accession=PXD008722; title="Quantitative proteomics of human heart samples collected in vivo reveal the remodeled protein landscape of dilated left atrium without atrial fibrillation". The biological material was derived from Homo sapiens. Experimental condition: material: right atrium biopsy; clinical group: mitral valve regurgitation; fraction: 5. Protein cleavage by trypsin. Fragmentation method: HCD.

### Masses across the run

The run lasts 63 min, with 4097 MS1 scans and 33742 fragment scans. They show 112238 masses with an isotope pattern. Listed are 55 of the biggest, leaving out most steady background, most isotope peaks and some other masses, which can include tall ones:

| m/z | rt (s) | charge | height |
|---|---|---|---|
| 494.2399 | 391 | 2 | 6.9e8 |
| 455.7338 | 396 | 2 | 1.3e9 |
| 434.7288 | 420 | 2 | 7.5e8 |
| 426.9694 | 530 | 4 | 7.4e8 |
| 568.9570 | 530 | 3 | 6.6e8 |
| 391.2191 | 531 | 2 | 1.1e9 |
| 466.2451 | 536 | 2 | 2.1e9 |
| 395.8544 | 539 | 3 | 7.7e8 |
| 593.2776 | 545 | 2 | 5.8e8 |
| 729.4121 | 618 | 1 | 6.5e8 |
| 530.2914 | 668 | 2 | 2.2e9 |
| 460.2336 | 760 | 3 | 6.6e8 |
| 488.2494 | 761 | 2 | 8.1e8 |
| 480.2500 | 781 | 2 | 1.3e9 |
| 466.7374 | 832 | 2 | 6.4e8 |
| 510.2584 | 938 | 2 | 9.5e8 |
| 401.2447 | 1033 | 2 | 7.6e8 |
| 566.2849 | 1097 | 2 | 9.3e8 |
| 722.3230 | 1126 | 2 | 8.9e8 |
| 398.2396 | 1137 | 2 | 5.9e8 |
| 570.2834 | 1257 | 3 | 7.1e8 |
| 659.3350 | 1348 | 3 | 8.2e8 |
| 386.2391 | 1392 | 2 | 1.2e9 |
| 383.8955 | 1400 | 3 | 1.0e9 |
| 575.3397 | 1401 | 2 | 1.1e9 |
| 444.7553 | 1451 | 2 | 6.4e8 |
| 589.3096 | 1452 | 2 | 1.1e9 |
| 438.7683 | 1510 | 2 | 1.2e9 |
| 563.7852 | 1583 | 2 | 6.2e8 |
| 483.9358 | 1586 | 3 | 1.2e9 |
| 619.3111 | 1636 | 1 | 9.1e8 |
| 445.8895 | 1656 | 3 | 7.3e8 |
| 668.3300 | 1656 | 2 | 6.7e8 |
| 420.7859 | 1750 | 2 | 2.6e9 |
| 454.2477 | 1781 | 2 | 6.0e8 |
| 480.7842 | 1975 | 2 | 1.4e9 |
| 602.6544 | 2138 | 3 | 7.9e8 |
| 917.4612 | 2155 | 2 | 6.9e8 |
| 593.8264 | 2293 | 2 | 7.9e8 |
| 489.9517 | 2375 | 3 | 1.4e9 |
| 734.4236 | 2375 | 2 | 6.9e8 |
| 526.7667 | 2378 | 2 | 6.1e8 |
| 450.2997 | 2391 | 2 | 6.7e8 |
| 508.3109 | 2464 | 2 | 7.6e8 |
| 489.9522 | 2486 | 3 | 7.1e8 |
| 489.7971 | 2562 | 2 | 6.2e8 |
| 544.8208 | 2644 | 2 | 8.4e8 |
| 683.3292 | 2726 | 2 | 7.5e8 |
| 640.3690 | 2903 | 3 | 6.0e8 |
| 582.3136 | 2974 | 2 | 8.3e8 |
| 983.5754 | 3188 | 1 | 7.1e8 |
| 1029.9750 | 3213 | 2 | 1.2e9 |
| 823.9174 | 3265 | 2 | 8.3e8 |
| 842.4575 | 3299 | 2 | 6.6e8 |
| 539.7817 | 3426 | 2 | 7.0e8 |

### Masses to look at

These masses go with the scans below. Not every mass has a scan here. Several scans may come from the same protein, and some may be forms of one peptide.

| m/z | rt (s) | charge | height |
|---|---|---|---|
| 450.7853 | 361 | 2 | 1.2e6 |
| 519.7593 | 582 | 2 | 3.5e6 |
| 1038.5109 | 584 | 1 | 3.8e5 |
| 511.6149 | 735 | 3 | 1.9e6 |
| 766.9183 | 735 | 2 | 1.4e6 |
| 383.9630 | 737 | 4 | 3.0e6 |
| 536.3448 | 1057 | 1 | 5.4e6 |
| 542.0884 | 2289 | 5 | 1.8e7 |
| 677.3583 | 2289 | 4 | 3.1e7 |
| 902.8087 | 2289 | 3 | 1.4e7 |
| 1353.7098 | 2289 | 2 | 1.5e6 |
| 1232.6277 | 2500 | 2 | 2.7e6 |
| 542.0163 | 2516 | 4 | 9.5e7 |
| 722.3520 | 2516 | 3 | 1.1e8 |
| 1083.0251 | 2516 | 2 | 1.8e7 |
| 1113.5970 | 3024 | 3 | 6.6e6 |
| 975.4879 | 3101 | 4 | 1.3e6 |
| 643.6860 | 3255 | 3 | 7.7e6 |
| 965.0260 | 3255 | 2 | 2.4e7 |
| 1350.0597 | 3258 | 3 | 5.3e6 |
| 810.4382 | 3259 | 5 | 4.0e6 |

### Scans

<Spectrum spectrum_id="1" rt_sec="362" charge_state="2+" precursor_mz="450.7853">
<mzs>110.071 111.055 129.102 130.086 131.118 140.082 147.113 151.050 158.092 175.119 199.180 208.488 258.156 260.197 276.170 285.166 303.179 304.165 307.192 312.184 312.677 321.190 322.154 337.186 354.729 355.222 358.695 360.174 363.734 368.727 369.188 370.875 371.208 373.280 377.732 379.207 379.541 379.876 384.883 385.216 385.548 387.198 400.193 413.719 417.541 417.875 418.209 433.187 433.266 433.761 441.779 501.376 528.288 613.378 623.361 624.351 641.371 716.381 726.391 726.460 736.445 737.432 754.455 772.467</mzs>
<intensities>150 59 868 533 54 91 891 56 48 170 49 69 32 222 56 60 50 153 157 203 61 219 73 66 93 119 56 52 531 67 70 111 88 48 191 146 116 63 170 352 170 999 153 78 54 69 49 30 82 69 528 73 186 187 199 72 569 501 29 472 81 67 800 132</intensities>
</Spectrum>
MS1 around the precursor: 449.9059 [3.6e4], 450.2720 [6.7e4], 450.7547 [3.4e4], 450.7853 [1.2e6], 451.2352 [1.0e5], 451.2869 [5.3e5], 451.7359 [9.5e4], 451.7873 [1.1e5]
Explained peaks: 129.102 = y(1)-H2O; 130.086 = y(1)-NH3; 147.113 = y(1); 260.197 = y(2); 285.166 = b(2); 312.184 = b(5)-H2O++; 312.677 = b(5)-NH3++; 321.190 = b(5)++; 368.727 = b(6)-H2O++; 373.280 = y(3); 377.732 = b(6)++; 400.193 = b(3); 441.779 = p-H2O++; 501.376 = y(4); 528.288 = b(4); 613.378 = a(5); 623.361 = b(5)-H2O; 624.351 = b(5)-NH3; 641.371 = b(5); 726.460 = a(6); 736.445 = b(6)-H2O; 737.432 = b(6)-NH3; 754.455 = b(6)
Ranking:
  QRDKLIK [98%]
Source protein: NADH dehydrogenase [ubiquinone] iron-sulfur protein 5 (NDUFS5, O43920)

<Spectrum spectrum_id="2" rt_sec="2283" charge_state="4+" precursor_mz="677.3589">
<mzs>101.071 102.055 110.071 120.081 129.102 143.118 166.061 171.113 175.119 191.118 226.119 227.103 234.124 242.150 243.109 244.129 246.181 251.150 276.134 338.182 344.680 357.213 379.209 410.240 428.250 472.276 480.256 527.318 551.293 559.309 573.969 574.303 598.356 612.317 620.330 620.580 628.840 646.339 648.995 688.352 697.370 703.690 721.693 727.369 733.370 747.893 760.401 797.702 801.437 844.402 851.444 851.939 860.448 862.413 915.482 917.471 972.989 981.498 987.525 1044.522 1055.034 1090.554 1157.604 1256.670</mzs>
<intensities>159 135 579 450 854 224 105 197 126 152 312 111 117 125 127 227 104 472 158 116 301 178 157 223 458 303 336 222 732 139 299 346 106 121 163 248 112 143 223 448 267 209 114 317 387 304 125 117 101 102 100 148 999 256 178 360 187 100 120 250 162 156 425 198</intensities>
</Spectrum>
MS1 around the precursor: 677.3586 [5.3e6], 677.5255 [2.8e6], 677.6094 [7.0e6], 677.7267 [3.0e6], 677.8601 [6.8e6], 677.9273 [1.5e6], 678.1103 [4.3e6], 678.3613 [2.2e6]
Explained peaks: 101.071 = imm. Q; 102.055 = imm. E; 110.071 = imm. H; 120.081 = imm. F; 143.118 = int(AV-CO); 171.113 = int(AV); 175.119 = y(1); 226.119 = int(PQ); 242.150 = int(AVA); 243.109 = int(QN); 244.129 = int(DK); 251.150 = int(LH); 276.134 = int(FQ); 338.182 = y(2); 344.680 = y(6)++; 357.213 = b(3); 410.240 = b(4)-H2O; 428.250 = b(4); 480.256 = y(4); 527.318 = b(5); 551.293 = y(5); 573.969 = y(15)+++; 574.303 = y(15)+++ isotope; 598.356 = b(6); 620.330 = y(11)-NH3++; 628.840 = y(11)++; 688.352 = y(6); 697.370 = y(12)++; 703.690 = y(18)+++; 727.369 = y(19)+++; 747.893 = y(13)++; 801.437 = y(7); 851.444 = y(15)-H2O++; 851.939 = y(15)-NH3++; 860.448 = y(15)++; 915.482 = y(8); 917.471 = y(16)++; 972.989 = y(17)-NH3++; 981.498 = y(17)++; 987.525 = b(9); 1044.522 = y(9); 1055.034 = y(18)++; 1090.554 = y(19)++; 1157.604 = y(10); 1256.670 = y(11)
Ranking:
  IDKAVAFQNPQTHVIENLHAAAYR [99%]
Source protein: Cytochrome b-c1 complex subunit 2, mitochondrial (UQCRC2, P22695)

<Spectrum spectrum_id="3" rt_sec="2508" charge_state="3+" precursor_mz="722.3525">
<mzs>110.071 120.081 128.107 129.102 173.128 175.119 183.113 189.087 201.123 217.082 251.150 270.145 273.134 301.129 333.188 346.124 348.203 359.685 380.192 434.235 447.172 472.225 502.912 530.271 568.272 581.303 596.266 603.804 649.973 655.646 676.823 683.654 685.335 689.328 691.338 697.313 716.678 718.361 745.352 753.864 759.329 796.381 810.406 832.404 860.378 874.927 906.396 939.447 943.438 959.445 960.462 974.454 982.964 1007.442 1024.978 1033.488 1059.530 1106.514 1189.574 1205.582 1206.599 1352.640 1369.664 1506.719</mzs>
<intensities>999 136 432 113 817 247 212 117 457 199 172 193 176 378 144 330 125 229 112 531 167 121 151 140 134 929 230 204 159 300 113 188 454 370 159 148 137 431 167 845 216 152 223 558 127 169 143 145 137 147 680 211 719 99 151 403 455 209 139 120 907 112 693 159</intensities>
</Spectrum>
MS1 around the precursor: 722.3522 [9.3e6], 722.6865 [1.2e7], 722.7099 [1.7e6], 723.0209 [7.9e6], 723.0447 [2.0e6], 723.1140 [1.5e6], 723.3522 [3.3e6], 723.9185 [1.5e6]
Explained peaks: 110.071 = imm. H; 120.081 = imm. F; 173.128 = a(2); 175.119 = y(1); 183.113 = b(2)-H2O; 189.087 = int(TS); 201.123 = b(2); 217.082 = int(SE); 251.150 = int(LH); 270.145 = b(3)-H2O; 273.134 = int(HY-CO); 301.129 = int(HY); 333.188 = y(3); 346.124 = int(SEE); 359.685 = y(6)++; 380.192 = int(ELH); 434.235 = y(4); 447.172 = int(TSEE); 472.225 = y(8)-NH3++; 530.271 = y(9)++; 581.303 = y(5); 603.804 = y(10)++; 655.646 = y(16)+++; 676.823 = y(11)-NH3++; 685.335 = y(11)++; 689.328 = y(17)+++; 716.678 = p-NH3+++; 718.361 = y(6); 745.352 = y(12)-NH3++; 753.864 = y(12)++; 796.381 = b(7); 810.406 = y(13)++; 832.404 = y(7); 874.927 = y(14)++; 939.447 = y(15)++; 943.438 = y(8)-NH3; 959.445 = b(8); 960.462 = y(8); 974.454 = y(16)-NH3++; 982.964 = y(16)++; 1024.978 = y(17)-NH3++; 1033.488 = y(17)++; 1059.530 = y(9); 1106.514 = b(9); 1189.574 = y(10)-NH3; 1205.582 = b(10); 1206.599 = y(10); 1352.640 = y(11)-NH3; 1369.664 = y(11); 1506.719 = y(12)
Ranking:
  VTSEELHYFVQNHFTSAR [99%]
Source protein: Cytochrome b-c1 complex subunit 2, mitochondrial (UQCRC2, P22695)

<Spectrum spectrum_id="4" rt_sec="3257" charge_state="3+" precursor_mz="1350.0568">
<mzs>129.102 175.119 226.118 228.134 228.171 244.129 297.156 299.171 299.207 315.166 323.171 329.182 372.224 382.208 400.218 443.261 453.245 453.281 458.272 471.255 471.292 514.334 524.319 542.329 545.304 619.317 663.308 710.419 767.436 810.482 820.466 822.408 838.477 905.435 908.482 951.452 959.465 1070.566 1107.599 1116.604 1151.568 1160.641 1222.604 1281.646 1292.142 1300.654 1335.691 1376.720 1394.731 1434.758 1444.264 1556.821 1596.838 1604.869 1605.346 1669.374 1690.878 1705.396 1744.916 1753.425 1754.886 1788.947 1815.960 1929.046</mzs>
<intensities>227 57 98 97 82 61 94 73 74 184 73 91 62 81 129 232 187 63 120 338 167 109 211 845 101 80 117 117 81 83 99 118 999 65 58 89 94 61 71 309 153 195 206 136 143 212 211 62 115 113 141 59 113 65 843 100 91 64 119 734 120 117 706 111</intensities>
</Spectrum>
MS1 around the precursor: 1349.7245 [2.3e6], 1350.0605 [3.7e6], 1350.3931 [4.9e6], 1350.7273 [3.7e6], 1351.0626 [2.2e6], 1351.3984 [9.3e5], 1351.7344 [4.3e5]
Explained peaks: 175.119 = y(1); 226.118 = int(PQ); 228.171 = b(2); 244.129 = int(ATA); 297.156 = int(APAG); 299.207 = b(3); 315.166 = int(ATAA); 323.171 = int(PPQ); 372.224 = int(KATA); 382.208 = int(LPNG); 453.281 = b(5)-H2O; 458.272 = y(4); 471.292 = b(5); 514.334 = a(6); 524.319 = b(6)-H2O; 542.329 = b(6); 545.304 = y(5); 663.308 = int(PPQPQD); 710.419 = b(8); 767.436 = b(9); 810.482 = a(10); 820.466 = b(10)-H2O; 822.408 = y(7); 838.477 = b(10); 908.482 = y(17)++; 951.452 = y(8); 1107.599 = b(22)-H2O++; 1116.604 = b(22)++; 1151.568 = y(10); 1160.641 = b(13); 1222.604 = y(11); 1335.691 = y(12); 1434.758 = y(13); 1444.264 = y(26)++; 1556.821 = y(28)++; 1596.838 = b(17)-NH3; 1604.869 = y(15); 1605.346 = y(29)++; 1669.374 = y(31)++; 1744.916 = y(33)-NH3++; 1753.425 = y(33)++; 1788.947 = y(34)++; 1815.960 = y(17); 1929.046 = y(18)
Ranking:
  VKATAAPAGAPPQPQDLEFTKLPNGLVIASLENYSPVSR via the M+1 peak [99%]
Source protein: Cytochrome b-c1 complex subunit 2, mitochondrial (UQCRC2, P22695)

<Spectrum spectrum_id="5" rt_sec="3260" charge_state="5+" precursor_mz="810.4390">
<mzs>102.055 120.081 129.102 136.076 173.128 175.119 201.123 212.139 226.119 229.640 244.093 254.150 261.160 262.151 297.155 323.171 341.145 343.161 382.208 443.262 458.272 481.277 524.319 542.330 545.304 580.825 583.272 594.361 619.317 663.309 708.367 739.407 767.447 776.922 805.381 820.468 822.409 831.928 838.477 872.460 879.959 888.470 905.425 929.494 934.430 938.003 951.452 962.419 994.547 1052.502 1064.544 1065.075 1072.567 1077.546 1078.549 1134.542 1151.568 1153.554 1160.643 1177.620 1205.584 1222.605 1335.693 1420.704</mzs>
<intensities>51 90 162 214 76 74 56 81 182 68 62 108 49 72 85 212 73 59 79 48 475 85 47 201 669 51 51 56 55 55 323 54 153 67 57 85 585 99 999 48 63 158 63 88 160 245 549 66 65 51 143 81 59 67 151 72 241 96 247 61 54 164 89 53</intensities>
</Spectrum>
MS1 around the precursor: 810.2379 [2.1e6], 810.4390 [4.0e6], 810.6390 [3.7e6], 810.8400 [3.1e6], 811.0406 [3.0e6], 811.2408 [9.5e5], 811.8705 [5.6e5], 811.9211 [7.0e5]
Explained peaks: 102.055 = imm. E; 120.081 = imm. F; 136.076 = imm. Y; 173.128 = int(SL-CO); 175.119 = y(1); 201.123 = int(SL); 226.119 = int(PQ); 229.640 = y(4)++; 244.093 = int(QD); 262.151 = y(2); 297.155 = int(APAG); 323.171 = int(PPQ); 341.145 = int(PQD); 382.208 = int(LPNG); 458.272 = y(4); 481.277 = int(PNGLV); 524.319 = b(6)-H2O; 542.330 = b(6); 545.304 = y(5); 580.825 = b(13)++; 583.272 = int(PQDLE); 594.361 = int(PNGLVI); 663.309 = int(PPQPQD); 708.367 = y(6); 767.447 = b(9); 805.381 = y(7)-NH3; 820.468 = b(10)-H2O; 822.409 = y(7); 838.477 = b(10); 934.430 = y(8)-NH3; 951.452 = y(8); 1064.544 = y(9); 1134.542 = y(10)-NH3; 1151.568 = y(10); 1160.643 = b(13); 1205.584 = y(11)-NH3; 1222.605 = y(11); 1335.693 = y(12)
Ranking:
  VKATAAPAGAPPQPQDLEFTKLPNGLVIASLENYSPVSR via the M+1 peak [85%]
  anything else [15%]
Source protein: Cytochrome b-c1 complex subunit 2, mitochondrial (UQCRC2, P22695)

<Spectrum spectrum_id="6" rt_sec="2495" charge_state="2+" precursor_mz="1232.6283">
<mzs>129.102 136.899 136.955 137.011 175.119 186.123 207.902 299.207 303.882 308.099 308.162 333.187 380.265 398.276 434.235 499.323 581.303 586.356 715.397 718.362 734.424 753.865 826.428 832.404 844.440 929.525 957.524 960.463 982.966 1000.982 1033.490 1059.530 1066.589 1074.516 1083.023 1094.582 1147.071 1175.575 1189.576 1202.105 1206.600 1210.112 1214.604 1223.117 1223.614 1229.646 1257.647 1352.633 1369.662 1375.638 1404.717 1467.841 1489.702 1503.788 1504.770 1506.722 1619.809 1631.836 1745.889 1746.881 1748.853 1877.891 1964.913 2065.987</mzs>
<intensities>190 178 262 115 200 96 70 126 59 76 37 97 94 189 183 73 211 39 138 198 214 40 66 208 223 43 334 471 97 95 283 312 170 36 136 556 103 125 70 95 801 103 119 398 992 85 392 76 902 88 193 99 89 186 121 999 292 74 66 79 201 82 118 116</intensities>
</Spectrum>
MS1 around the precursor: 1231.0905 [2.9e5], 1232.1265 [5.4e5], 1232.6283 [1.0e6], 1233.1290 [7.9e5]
Explained peaks: 175.119 = y(1); 186.123 = int(GK); 299.207 = b(3); 333.187 = y(3); 380.265 = b(4)-H2O; 398.276 = b(4); 434.235 = y(4); 499.323 = b(5); 581.303 = y(5); 586.356 = b(6); 715.397 = b(7); 718.362 = y(6); 753.865 = y(12)++; 826.428 = b(8)-H2O; 832.404 = y(7); 844.440 = b(8); 929.525 = a(9); 957.524 = b(9); 960.463 = y(8); 982.966 = y(16)++; 1033.490 = y(17)++; 1059.530 = y(9); 1066.589 = a(10); 1074.516 = y(18)-NH3++; 1083.023 = y(18)++; 1094.582 = b(10); 1147.071 = y(19)++; 1175.575 = y(20)++; 1189.576 = y(10)-NH3; 1206.600 = y(10); 1223.117 = p-H2O++; 1223.614 = p-NH3++; 1229.646 = a(11); 1257.647 = b(11); 1352.633 = y(11)-NH3; 1369.662 = y(11); 1404.717 = b(12); 1489.702 = y(12)-NH3; 1503.788 = b(13); 1506.722 = y(12); 1619.809 = y(13); 1631.836 = b(14); 1745.889 = b(15); 1746.881 = b(15) isotope; 1748.853 = y(14); 1877.891 = y(15); 1964.913 = y(16); 2065.987 = y(17)
Ranking:
  IGKVTSEELHYFVQNHFTSAR via the M+1 peak [99%]
Source protein: Cytochrome b-c1 complex subunit 2, mitochondrial (UQCRC2, P22695)

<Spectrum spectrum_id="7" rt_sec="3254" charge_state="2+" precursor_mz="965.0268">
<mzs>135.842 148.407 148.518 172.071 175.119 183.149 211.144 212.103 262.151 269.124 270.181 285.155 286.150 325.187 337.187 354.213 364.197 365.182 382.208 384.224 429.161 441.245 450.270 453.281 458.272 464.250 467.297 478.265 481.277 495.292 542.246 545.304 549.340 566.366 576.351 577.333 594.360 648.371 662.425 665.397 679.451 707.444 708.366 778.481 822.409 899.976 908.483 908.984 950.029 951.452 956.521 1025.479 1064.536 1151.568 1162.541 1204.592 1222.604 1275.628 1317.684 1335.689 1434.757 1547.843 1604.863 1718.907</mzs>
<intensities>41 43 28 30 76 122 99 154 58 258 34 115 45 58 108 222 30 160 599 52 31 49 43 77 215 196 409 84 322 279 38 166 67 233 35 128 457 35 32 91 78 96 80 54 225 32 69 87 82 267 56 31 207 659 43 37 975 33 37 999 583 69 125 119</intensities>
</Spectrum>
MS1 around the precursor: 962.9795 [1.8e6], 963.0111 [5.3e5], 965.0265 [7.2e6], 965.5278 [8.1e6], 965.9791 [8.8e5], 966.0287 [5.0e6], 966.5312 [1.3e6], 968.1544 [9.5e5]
Explained peaks: 172.071 = int(NG); 175.119 = y(1); 183.149 = a(2); 211.144 = b(2); 212.103 = int(PN); 262.151 = y(2); 269.124 = int(PNG); 270.181 = int(GLV); 285.155 = int(NGL); 325.187 = b(3); 354.213 = a(4); 364.197 = b(4)-H2O; 365.182 = b(4)-NH3; 382.208 = b(4); 384.224 = int(NGLV); 441.245 = y(4)-NH3; 458.272 = y(4); 467.297 = a(5); 478.265 = b(5)-NH3; 481.277 = int(PNGLV); 495.292 = b(5); 545.304 = y(5); 566.366 = a(6); 576.351 = b(6)-H2O; 577.333 = b(6)-NH3; 594.360 = b(6); 679.451 = a(7); 707.444 = b(7); 708.366 = y(6); 778.481 = b(8); 822.409 = y(7); 899.976 = y(17)-NH3++; 908.483 = y(17)++; 908.984 = y(17)++ isotope; 951.452 = y(8); 1064.536 = y(9); 1151.568 = y(10); 1204.592 = y(11)-H2O; 1222.604 = y(11); 1317.684 = y(12)-H2O; 1335.689 = y(12); 1434.757 = y(13); 1547.843 = y(14); 1604.863 = y(15); 1718.907 = y(16)
Ranking:
  LPNGLVIASLENYSPVSR [99%]
Source protein: Cytochrome b-c1 complex subunit 2, mitochondrial (UQCRC2, P22695)

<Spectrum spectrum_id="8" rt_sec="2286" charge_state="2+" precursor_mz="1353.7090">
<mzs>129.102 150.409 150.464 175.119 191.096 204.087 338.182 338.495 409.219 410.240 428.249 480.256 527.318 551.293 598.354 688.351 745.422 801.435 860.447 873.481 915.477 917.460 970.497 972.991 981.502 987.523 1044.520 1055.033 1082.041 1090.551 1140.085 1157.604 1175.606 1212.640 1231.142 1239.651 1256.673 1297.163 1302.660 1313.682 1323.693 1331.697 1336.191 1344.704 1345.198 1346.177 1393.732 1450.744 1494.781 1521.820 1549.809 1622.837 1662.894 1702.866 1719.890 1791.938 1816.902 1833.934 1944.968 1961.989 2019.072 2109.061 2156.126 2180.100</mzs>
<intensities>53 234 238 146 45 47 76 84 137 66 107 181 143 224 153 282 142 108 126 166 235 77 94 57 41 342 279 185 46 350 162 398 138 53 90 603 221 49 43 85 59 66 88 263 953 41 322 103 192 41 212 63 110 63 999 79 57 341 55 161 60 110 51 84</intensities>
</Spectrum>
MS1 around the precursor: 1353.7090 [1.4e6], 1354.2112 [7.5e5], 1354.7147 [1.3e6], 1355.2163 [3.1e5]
The same neutral mass as scan 2, in a different charge state and at about the same time. The peaks in common include that scan's y(8), y(9), y(10), y(11), y(15)++, y(17)++, y(18)++ and y(19)++.
Explained peaks: 175.119 = y(1); 338.182 = y(2); 409.219 = y(3); 410.240 = b(4)-H2O; 428.249 = b(4); 480.256 = y(4); 527.318 = b(5); 551.293 = y(5); 598.354 = b(6); 688.351 = y(6); 745.422 = b(7); 801.435 = y(7); 860.447 = y(15)++; 873.481 = b(8); 915.477 = y(8); 970.497 = b(9)-NH3; 972.991 = y(17)-NH3++; 981.502 = y(17)++; 987.523 = b(9); 1044.520 = y(9); 1055.033 = y(18)++; 1082.041 = y(19)-NH3++; 1090.551 = y(19)++; 1140.085 = y(20)++; 1157.604 = y(10); 1175.606 = y(21)++; 1212.640 = b(11); 1231.142 = y(22)-NH3++; 1239.651 = y(22)++; 1256.673 = y(11); 1297.163 = y(23)++; 1313.682 = b(12); 1344.704 = p-H2O++; 1345.198 = p-NH3++; 1393.732 = y(12); 1450.744 = b(13); 1494.781 = y(13); 1521.820 = a(14); 1549.809 = b(14); 1622.837 = y(14); 1662.894 = b(15); 1702.866 = y(15)-NH3; 1719.890 = y(15); 1791.938 = b(16); 1816.902 = y(16)-NH3; 1833.934 = y(16); 1944.968 = y(17)-NH3; 1961.989 = y(17); 2019.072 = b(18); 2109.061 = y(18); 2156.126 = b(19); 2180.100 = y(19)
Ranking:
  IDKAVAFQNPQTHVIENLHAAAYR [99%]
Source protein: Cytochrome b-c1 complex subunit 2, mitochondrial (UQCRC2, P22695)

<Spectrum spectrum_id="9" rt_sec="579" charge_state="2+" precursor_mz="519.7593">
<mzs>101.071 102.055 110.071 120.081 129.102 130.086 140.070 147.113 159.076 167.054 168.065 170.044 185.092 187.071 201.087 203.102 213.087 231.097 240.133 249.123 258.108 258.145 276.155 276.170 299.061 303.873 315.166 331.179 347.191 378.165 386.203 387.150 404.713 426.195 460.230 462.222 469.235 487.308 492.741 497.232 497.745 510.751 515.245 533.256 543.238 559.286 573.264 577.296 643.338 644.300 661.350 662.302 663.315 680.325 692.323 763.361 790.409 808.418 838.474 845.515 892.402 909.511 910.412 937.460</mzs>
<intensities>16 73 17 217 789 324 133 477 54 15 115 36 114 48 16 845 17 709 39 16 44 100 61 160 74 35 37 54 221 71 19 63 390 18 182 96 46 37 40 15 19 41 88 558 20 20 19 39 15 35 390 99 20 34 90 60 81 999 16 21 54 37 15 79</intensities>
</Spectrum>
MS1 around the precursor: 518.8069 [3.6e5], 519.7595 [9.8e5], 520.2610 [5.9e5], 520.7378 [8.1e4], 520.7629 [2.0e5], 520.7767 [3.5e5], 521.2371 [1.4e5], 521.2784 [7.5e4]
Explained peaks: 102.055 = imm. E; 120.081 = imm. F; 129.102 = y(1)-H2O; 130.086 = y(1)-NH3; 147.113 = y(1); 258.108 = int(ADA); 258.145 = y(2)-H2O; 276.155 = y(2); 276.170 = b(2); 347.191 = y(3); 387.150 = int(EADA); 462.222 = y(4); 510.751 = p-H2O++; 515.245 = y(5)-H2O; 533.256 = y(5); 559.286 = b(5)-H2O; 577.296 = b(5); 662.302 = y(6); 692.323 = b(6); 763.361 = b(7); 892.402 = b(8)
Ranking:
  FKTEADAEK [99%]
Source protein: Nucleolin (NCL, P19338)

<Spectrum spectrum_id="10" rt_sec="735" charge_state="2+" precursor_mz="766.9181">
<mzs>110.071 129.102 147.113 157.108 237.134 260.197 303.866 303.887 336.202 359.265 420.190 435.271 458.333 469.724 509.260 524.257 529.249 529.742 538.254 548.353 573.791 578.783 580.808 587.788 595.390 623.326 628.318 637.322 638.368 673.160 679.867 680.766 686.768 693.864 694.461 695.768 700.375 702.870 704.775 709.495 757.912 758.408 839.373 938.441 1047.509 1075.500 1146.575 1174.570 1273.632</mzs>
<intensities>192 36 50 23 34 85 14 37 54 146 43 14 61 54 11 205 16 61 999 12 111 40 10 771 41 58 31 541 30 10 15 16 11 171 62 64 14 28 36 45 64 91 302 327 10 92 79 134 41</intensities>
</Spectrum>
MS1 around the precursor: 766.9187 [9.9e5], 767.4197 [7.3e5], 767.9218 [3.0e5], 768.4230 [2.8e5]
Explained peaks: 110.071 = imm. H; 129.102 = y(1)-H2O; 147.113 = y(1); 237.134 = int(VH); 260.197 = y(2); 336.202 = int(VHV); 359.265 = y(3); 420.190 = b(7)++; 435.271 = int(VHVV); 458.333 = y(4); 469.724 = b(8)++; 509.260 = b(4); 529.249 = b(9)-H2O++; 529.742 = b(9)-NH3++; 538.254 = b(9)++; 578.783 = b(10)-H2O++; 587.788 = b(10)++; 595.390 = y(5); 628.318 = b(11)-H2O++; 637.322 = b(11)++; 679.867 = y(12)-H2O++; 693.864 = b(12)++; 694.461 = y(6); 757.912 = p-H2O++; 758.408 = p-NH3++; 839.373 = b(7); 938.441 = b(8); 1047.509 = a(9); 1075.500 = b(9); 1146.575 = a(10); 1174.570 = b(10); 1273.632 = b(11)
Ranking:
  RQHSSQDVHVVLK [99%]
Source protein: NSFL1 cofactor p47 (NSFL1C, Q9UNZ2)

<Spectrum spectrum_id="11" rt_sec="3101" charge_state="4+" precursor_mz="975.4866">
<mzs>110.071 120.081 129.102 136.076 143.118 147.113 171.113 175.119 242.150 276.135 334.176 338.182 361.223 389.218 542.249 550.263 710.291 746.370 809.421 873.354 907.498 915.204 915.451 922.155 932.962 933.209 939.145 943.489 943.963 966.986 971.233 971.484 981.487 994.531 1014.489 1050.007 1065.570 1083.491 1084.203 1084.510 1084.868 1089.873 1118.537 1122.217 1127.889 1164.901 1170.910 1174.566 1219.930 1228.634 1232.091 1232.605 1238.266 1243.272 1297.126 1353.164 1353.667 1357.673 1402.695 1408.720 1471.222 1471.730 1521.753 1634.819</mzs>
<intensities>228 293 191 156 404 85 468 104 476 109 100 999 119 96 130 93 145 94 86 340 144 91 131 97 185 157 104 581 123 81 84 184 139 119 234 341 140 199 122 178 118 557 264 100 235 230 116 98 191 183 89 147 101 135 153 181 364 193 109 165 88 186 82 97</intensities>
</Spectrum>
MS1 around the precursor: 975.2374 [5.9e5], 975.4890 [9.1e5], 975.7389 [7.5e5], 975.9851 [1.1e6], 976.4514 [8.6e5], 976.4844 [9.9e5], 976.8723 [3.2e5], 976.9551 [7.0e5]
Explained peaks: 110.071 = imm. H; 120.081 = imm. F; 136.076 = imm. Y; 143.118 = a(2); 171.113 = b(2); 175.119 = y(1); 242.150 = b(3); 276.135 = int(FQ); 338.182 = y(2); 361.223 = a(4); 389.218 = b(4); 542.249 = y(8)++; 550.263 = y(4); 710.291 = y(5); 873.354 = y(6); 939.145 = b(26)+++; 1014.489 = y(17)++; 1050.007 = y(18)++; 1083.491 = y(8); 1089.873 = y(28)+++; 1118.537 = y(19)++; 1127.889 = y(29)+++; 1232.091 = y(21)++; 1243.272 = y(32)+++; 1353.164 = y(23)++; 1353.667 = y(23)++ isotope; 1402.695 = y(24)++; 1471.222 = y(25)++; 1471.730 = y(25)++ isotope; 1521.753 = y(26)++
Ranking:
  AVAFQNPQTHVIENLHAAAYRNALANPLYC(+57.02)PDYR via the M+1 peak [80%]
  AVAFQN(+0.98)PQTHVIENLHAAAYRNALANPLYC(+57.02)PDYR [10%]
Deamidation and a 13C precursor both add about 1 Da.
Source protein: Cytochrome b-c1 complex subunit 2, mitochondrial (UQCRC2, P22695)

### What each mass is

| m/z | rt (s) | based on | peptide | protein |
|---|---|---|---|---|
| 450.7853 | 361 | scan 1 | QRDKLIK | NDUFS5 |
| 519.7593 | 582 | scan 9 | FKTEADAEK | NCL |
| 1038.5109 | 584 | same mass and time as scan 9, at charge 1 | FKTEADAEK | NCL |
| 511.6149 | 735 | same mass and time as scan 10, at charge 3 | RQHSSQDVHVVLK | NSFL1C |
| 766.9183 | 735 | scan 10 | RQHSSQDVHVVLK | NSFL1C |
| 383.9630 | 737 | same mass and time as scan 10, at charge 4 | RQHSSQDVHVVLK | NSFL1C |
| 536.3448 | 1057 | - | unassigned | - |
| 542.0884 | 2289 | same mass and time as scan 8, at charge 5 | IDKAVAFQNPQTHVIENLHAAAYR | UQCRC2 |
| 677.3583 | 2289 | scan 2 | IDKAVAFQNPQTHVIENLHAAAYR | UQCRC2 |
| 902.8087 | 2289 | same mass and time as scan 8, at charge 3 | IDKAVAFQNPQTHVIENLHAAAYR | UQCRC2 |
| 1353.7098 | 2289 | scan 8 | IDKAVAFQNPQTHVIENLHAAAYR | UQCRC2 |
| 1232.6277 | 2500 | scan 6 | IGKVTSEELHYFVQNHFTSAR via the M+1 peak | UQCRC2 |
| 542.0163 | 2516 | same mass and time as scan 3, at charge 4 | VTSEELHYFVQNHFTSAR | UQCRC2 |
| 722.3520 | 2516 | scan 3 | VTSEELHYFVQNHFTSAR | UQCRC2 |
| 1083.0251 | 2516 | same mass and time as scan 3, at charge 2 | VTSEELHYFVQNHFTSAR | UQCRC2 |
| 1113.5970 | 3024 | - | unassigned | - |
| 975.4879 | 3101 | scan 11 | AVAFQNPQTHVIENLHAAAYRNALANPLYC(+57.02)PDYR via the M+1 peak (uncertain) | UQCRC2 |
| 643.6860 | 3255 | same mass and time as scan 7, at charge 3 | LPNGLVIASLENYSPVSR | UQCRC2 |
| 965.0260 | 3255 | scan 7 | LPNGLVIASLENYSPVSR | UQCRC2 |
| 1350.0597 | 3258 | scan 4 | VKATAAPAGAPPQPQDLEFTKLPNGLVIASLENYSPVSR via the M+1 peak | UQCRC2 |
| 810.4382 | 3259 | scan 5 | VKATAAPAGAPPQPQDLEFTKLPNGLVIASLENYSPVSR via the M+1 peak | UQCRC2 |

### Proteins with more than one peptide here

- Scans 2, 3, 4, 5, 6, 7, 8 and 11: 6 peptides of Cytochrome b-c1 complex subunit 2, mitochondrial (UQCRC2, P22695). These scans cover residues 22-60 and 160-217 of its 453 residues.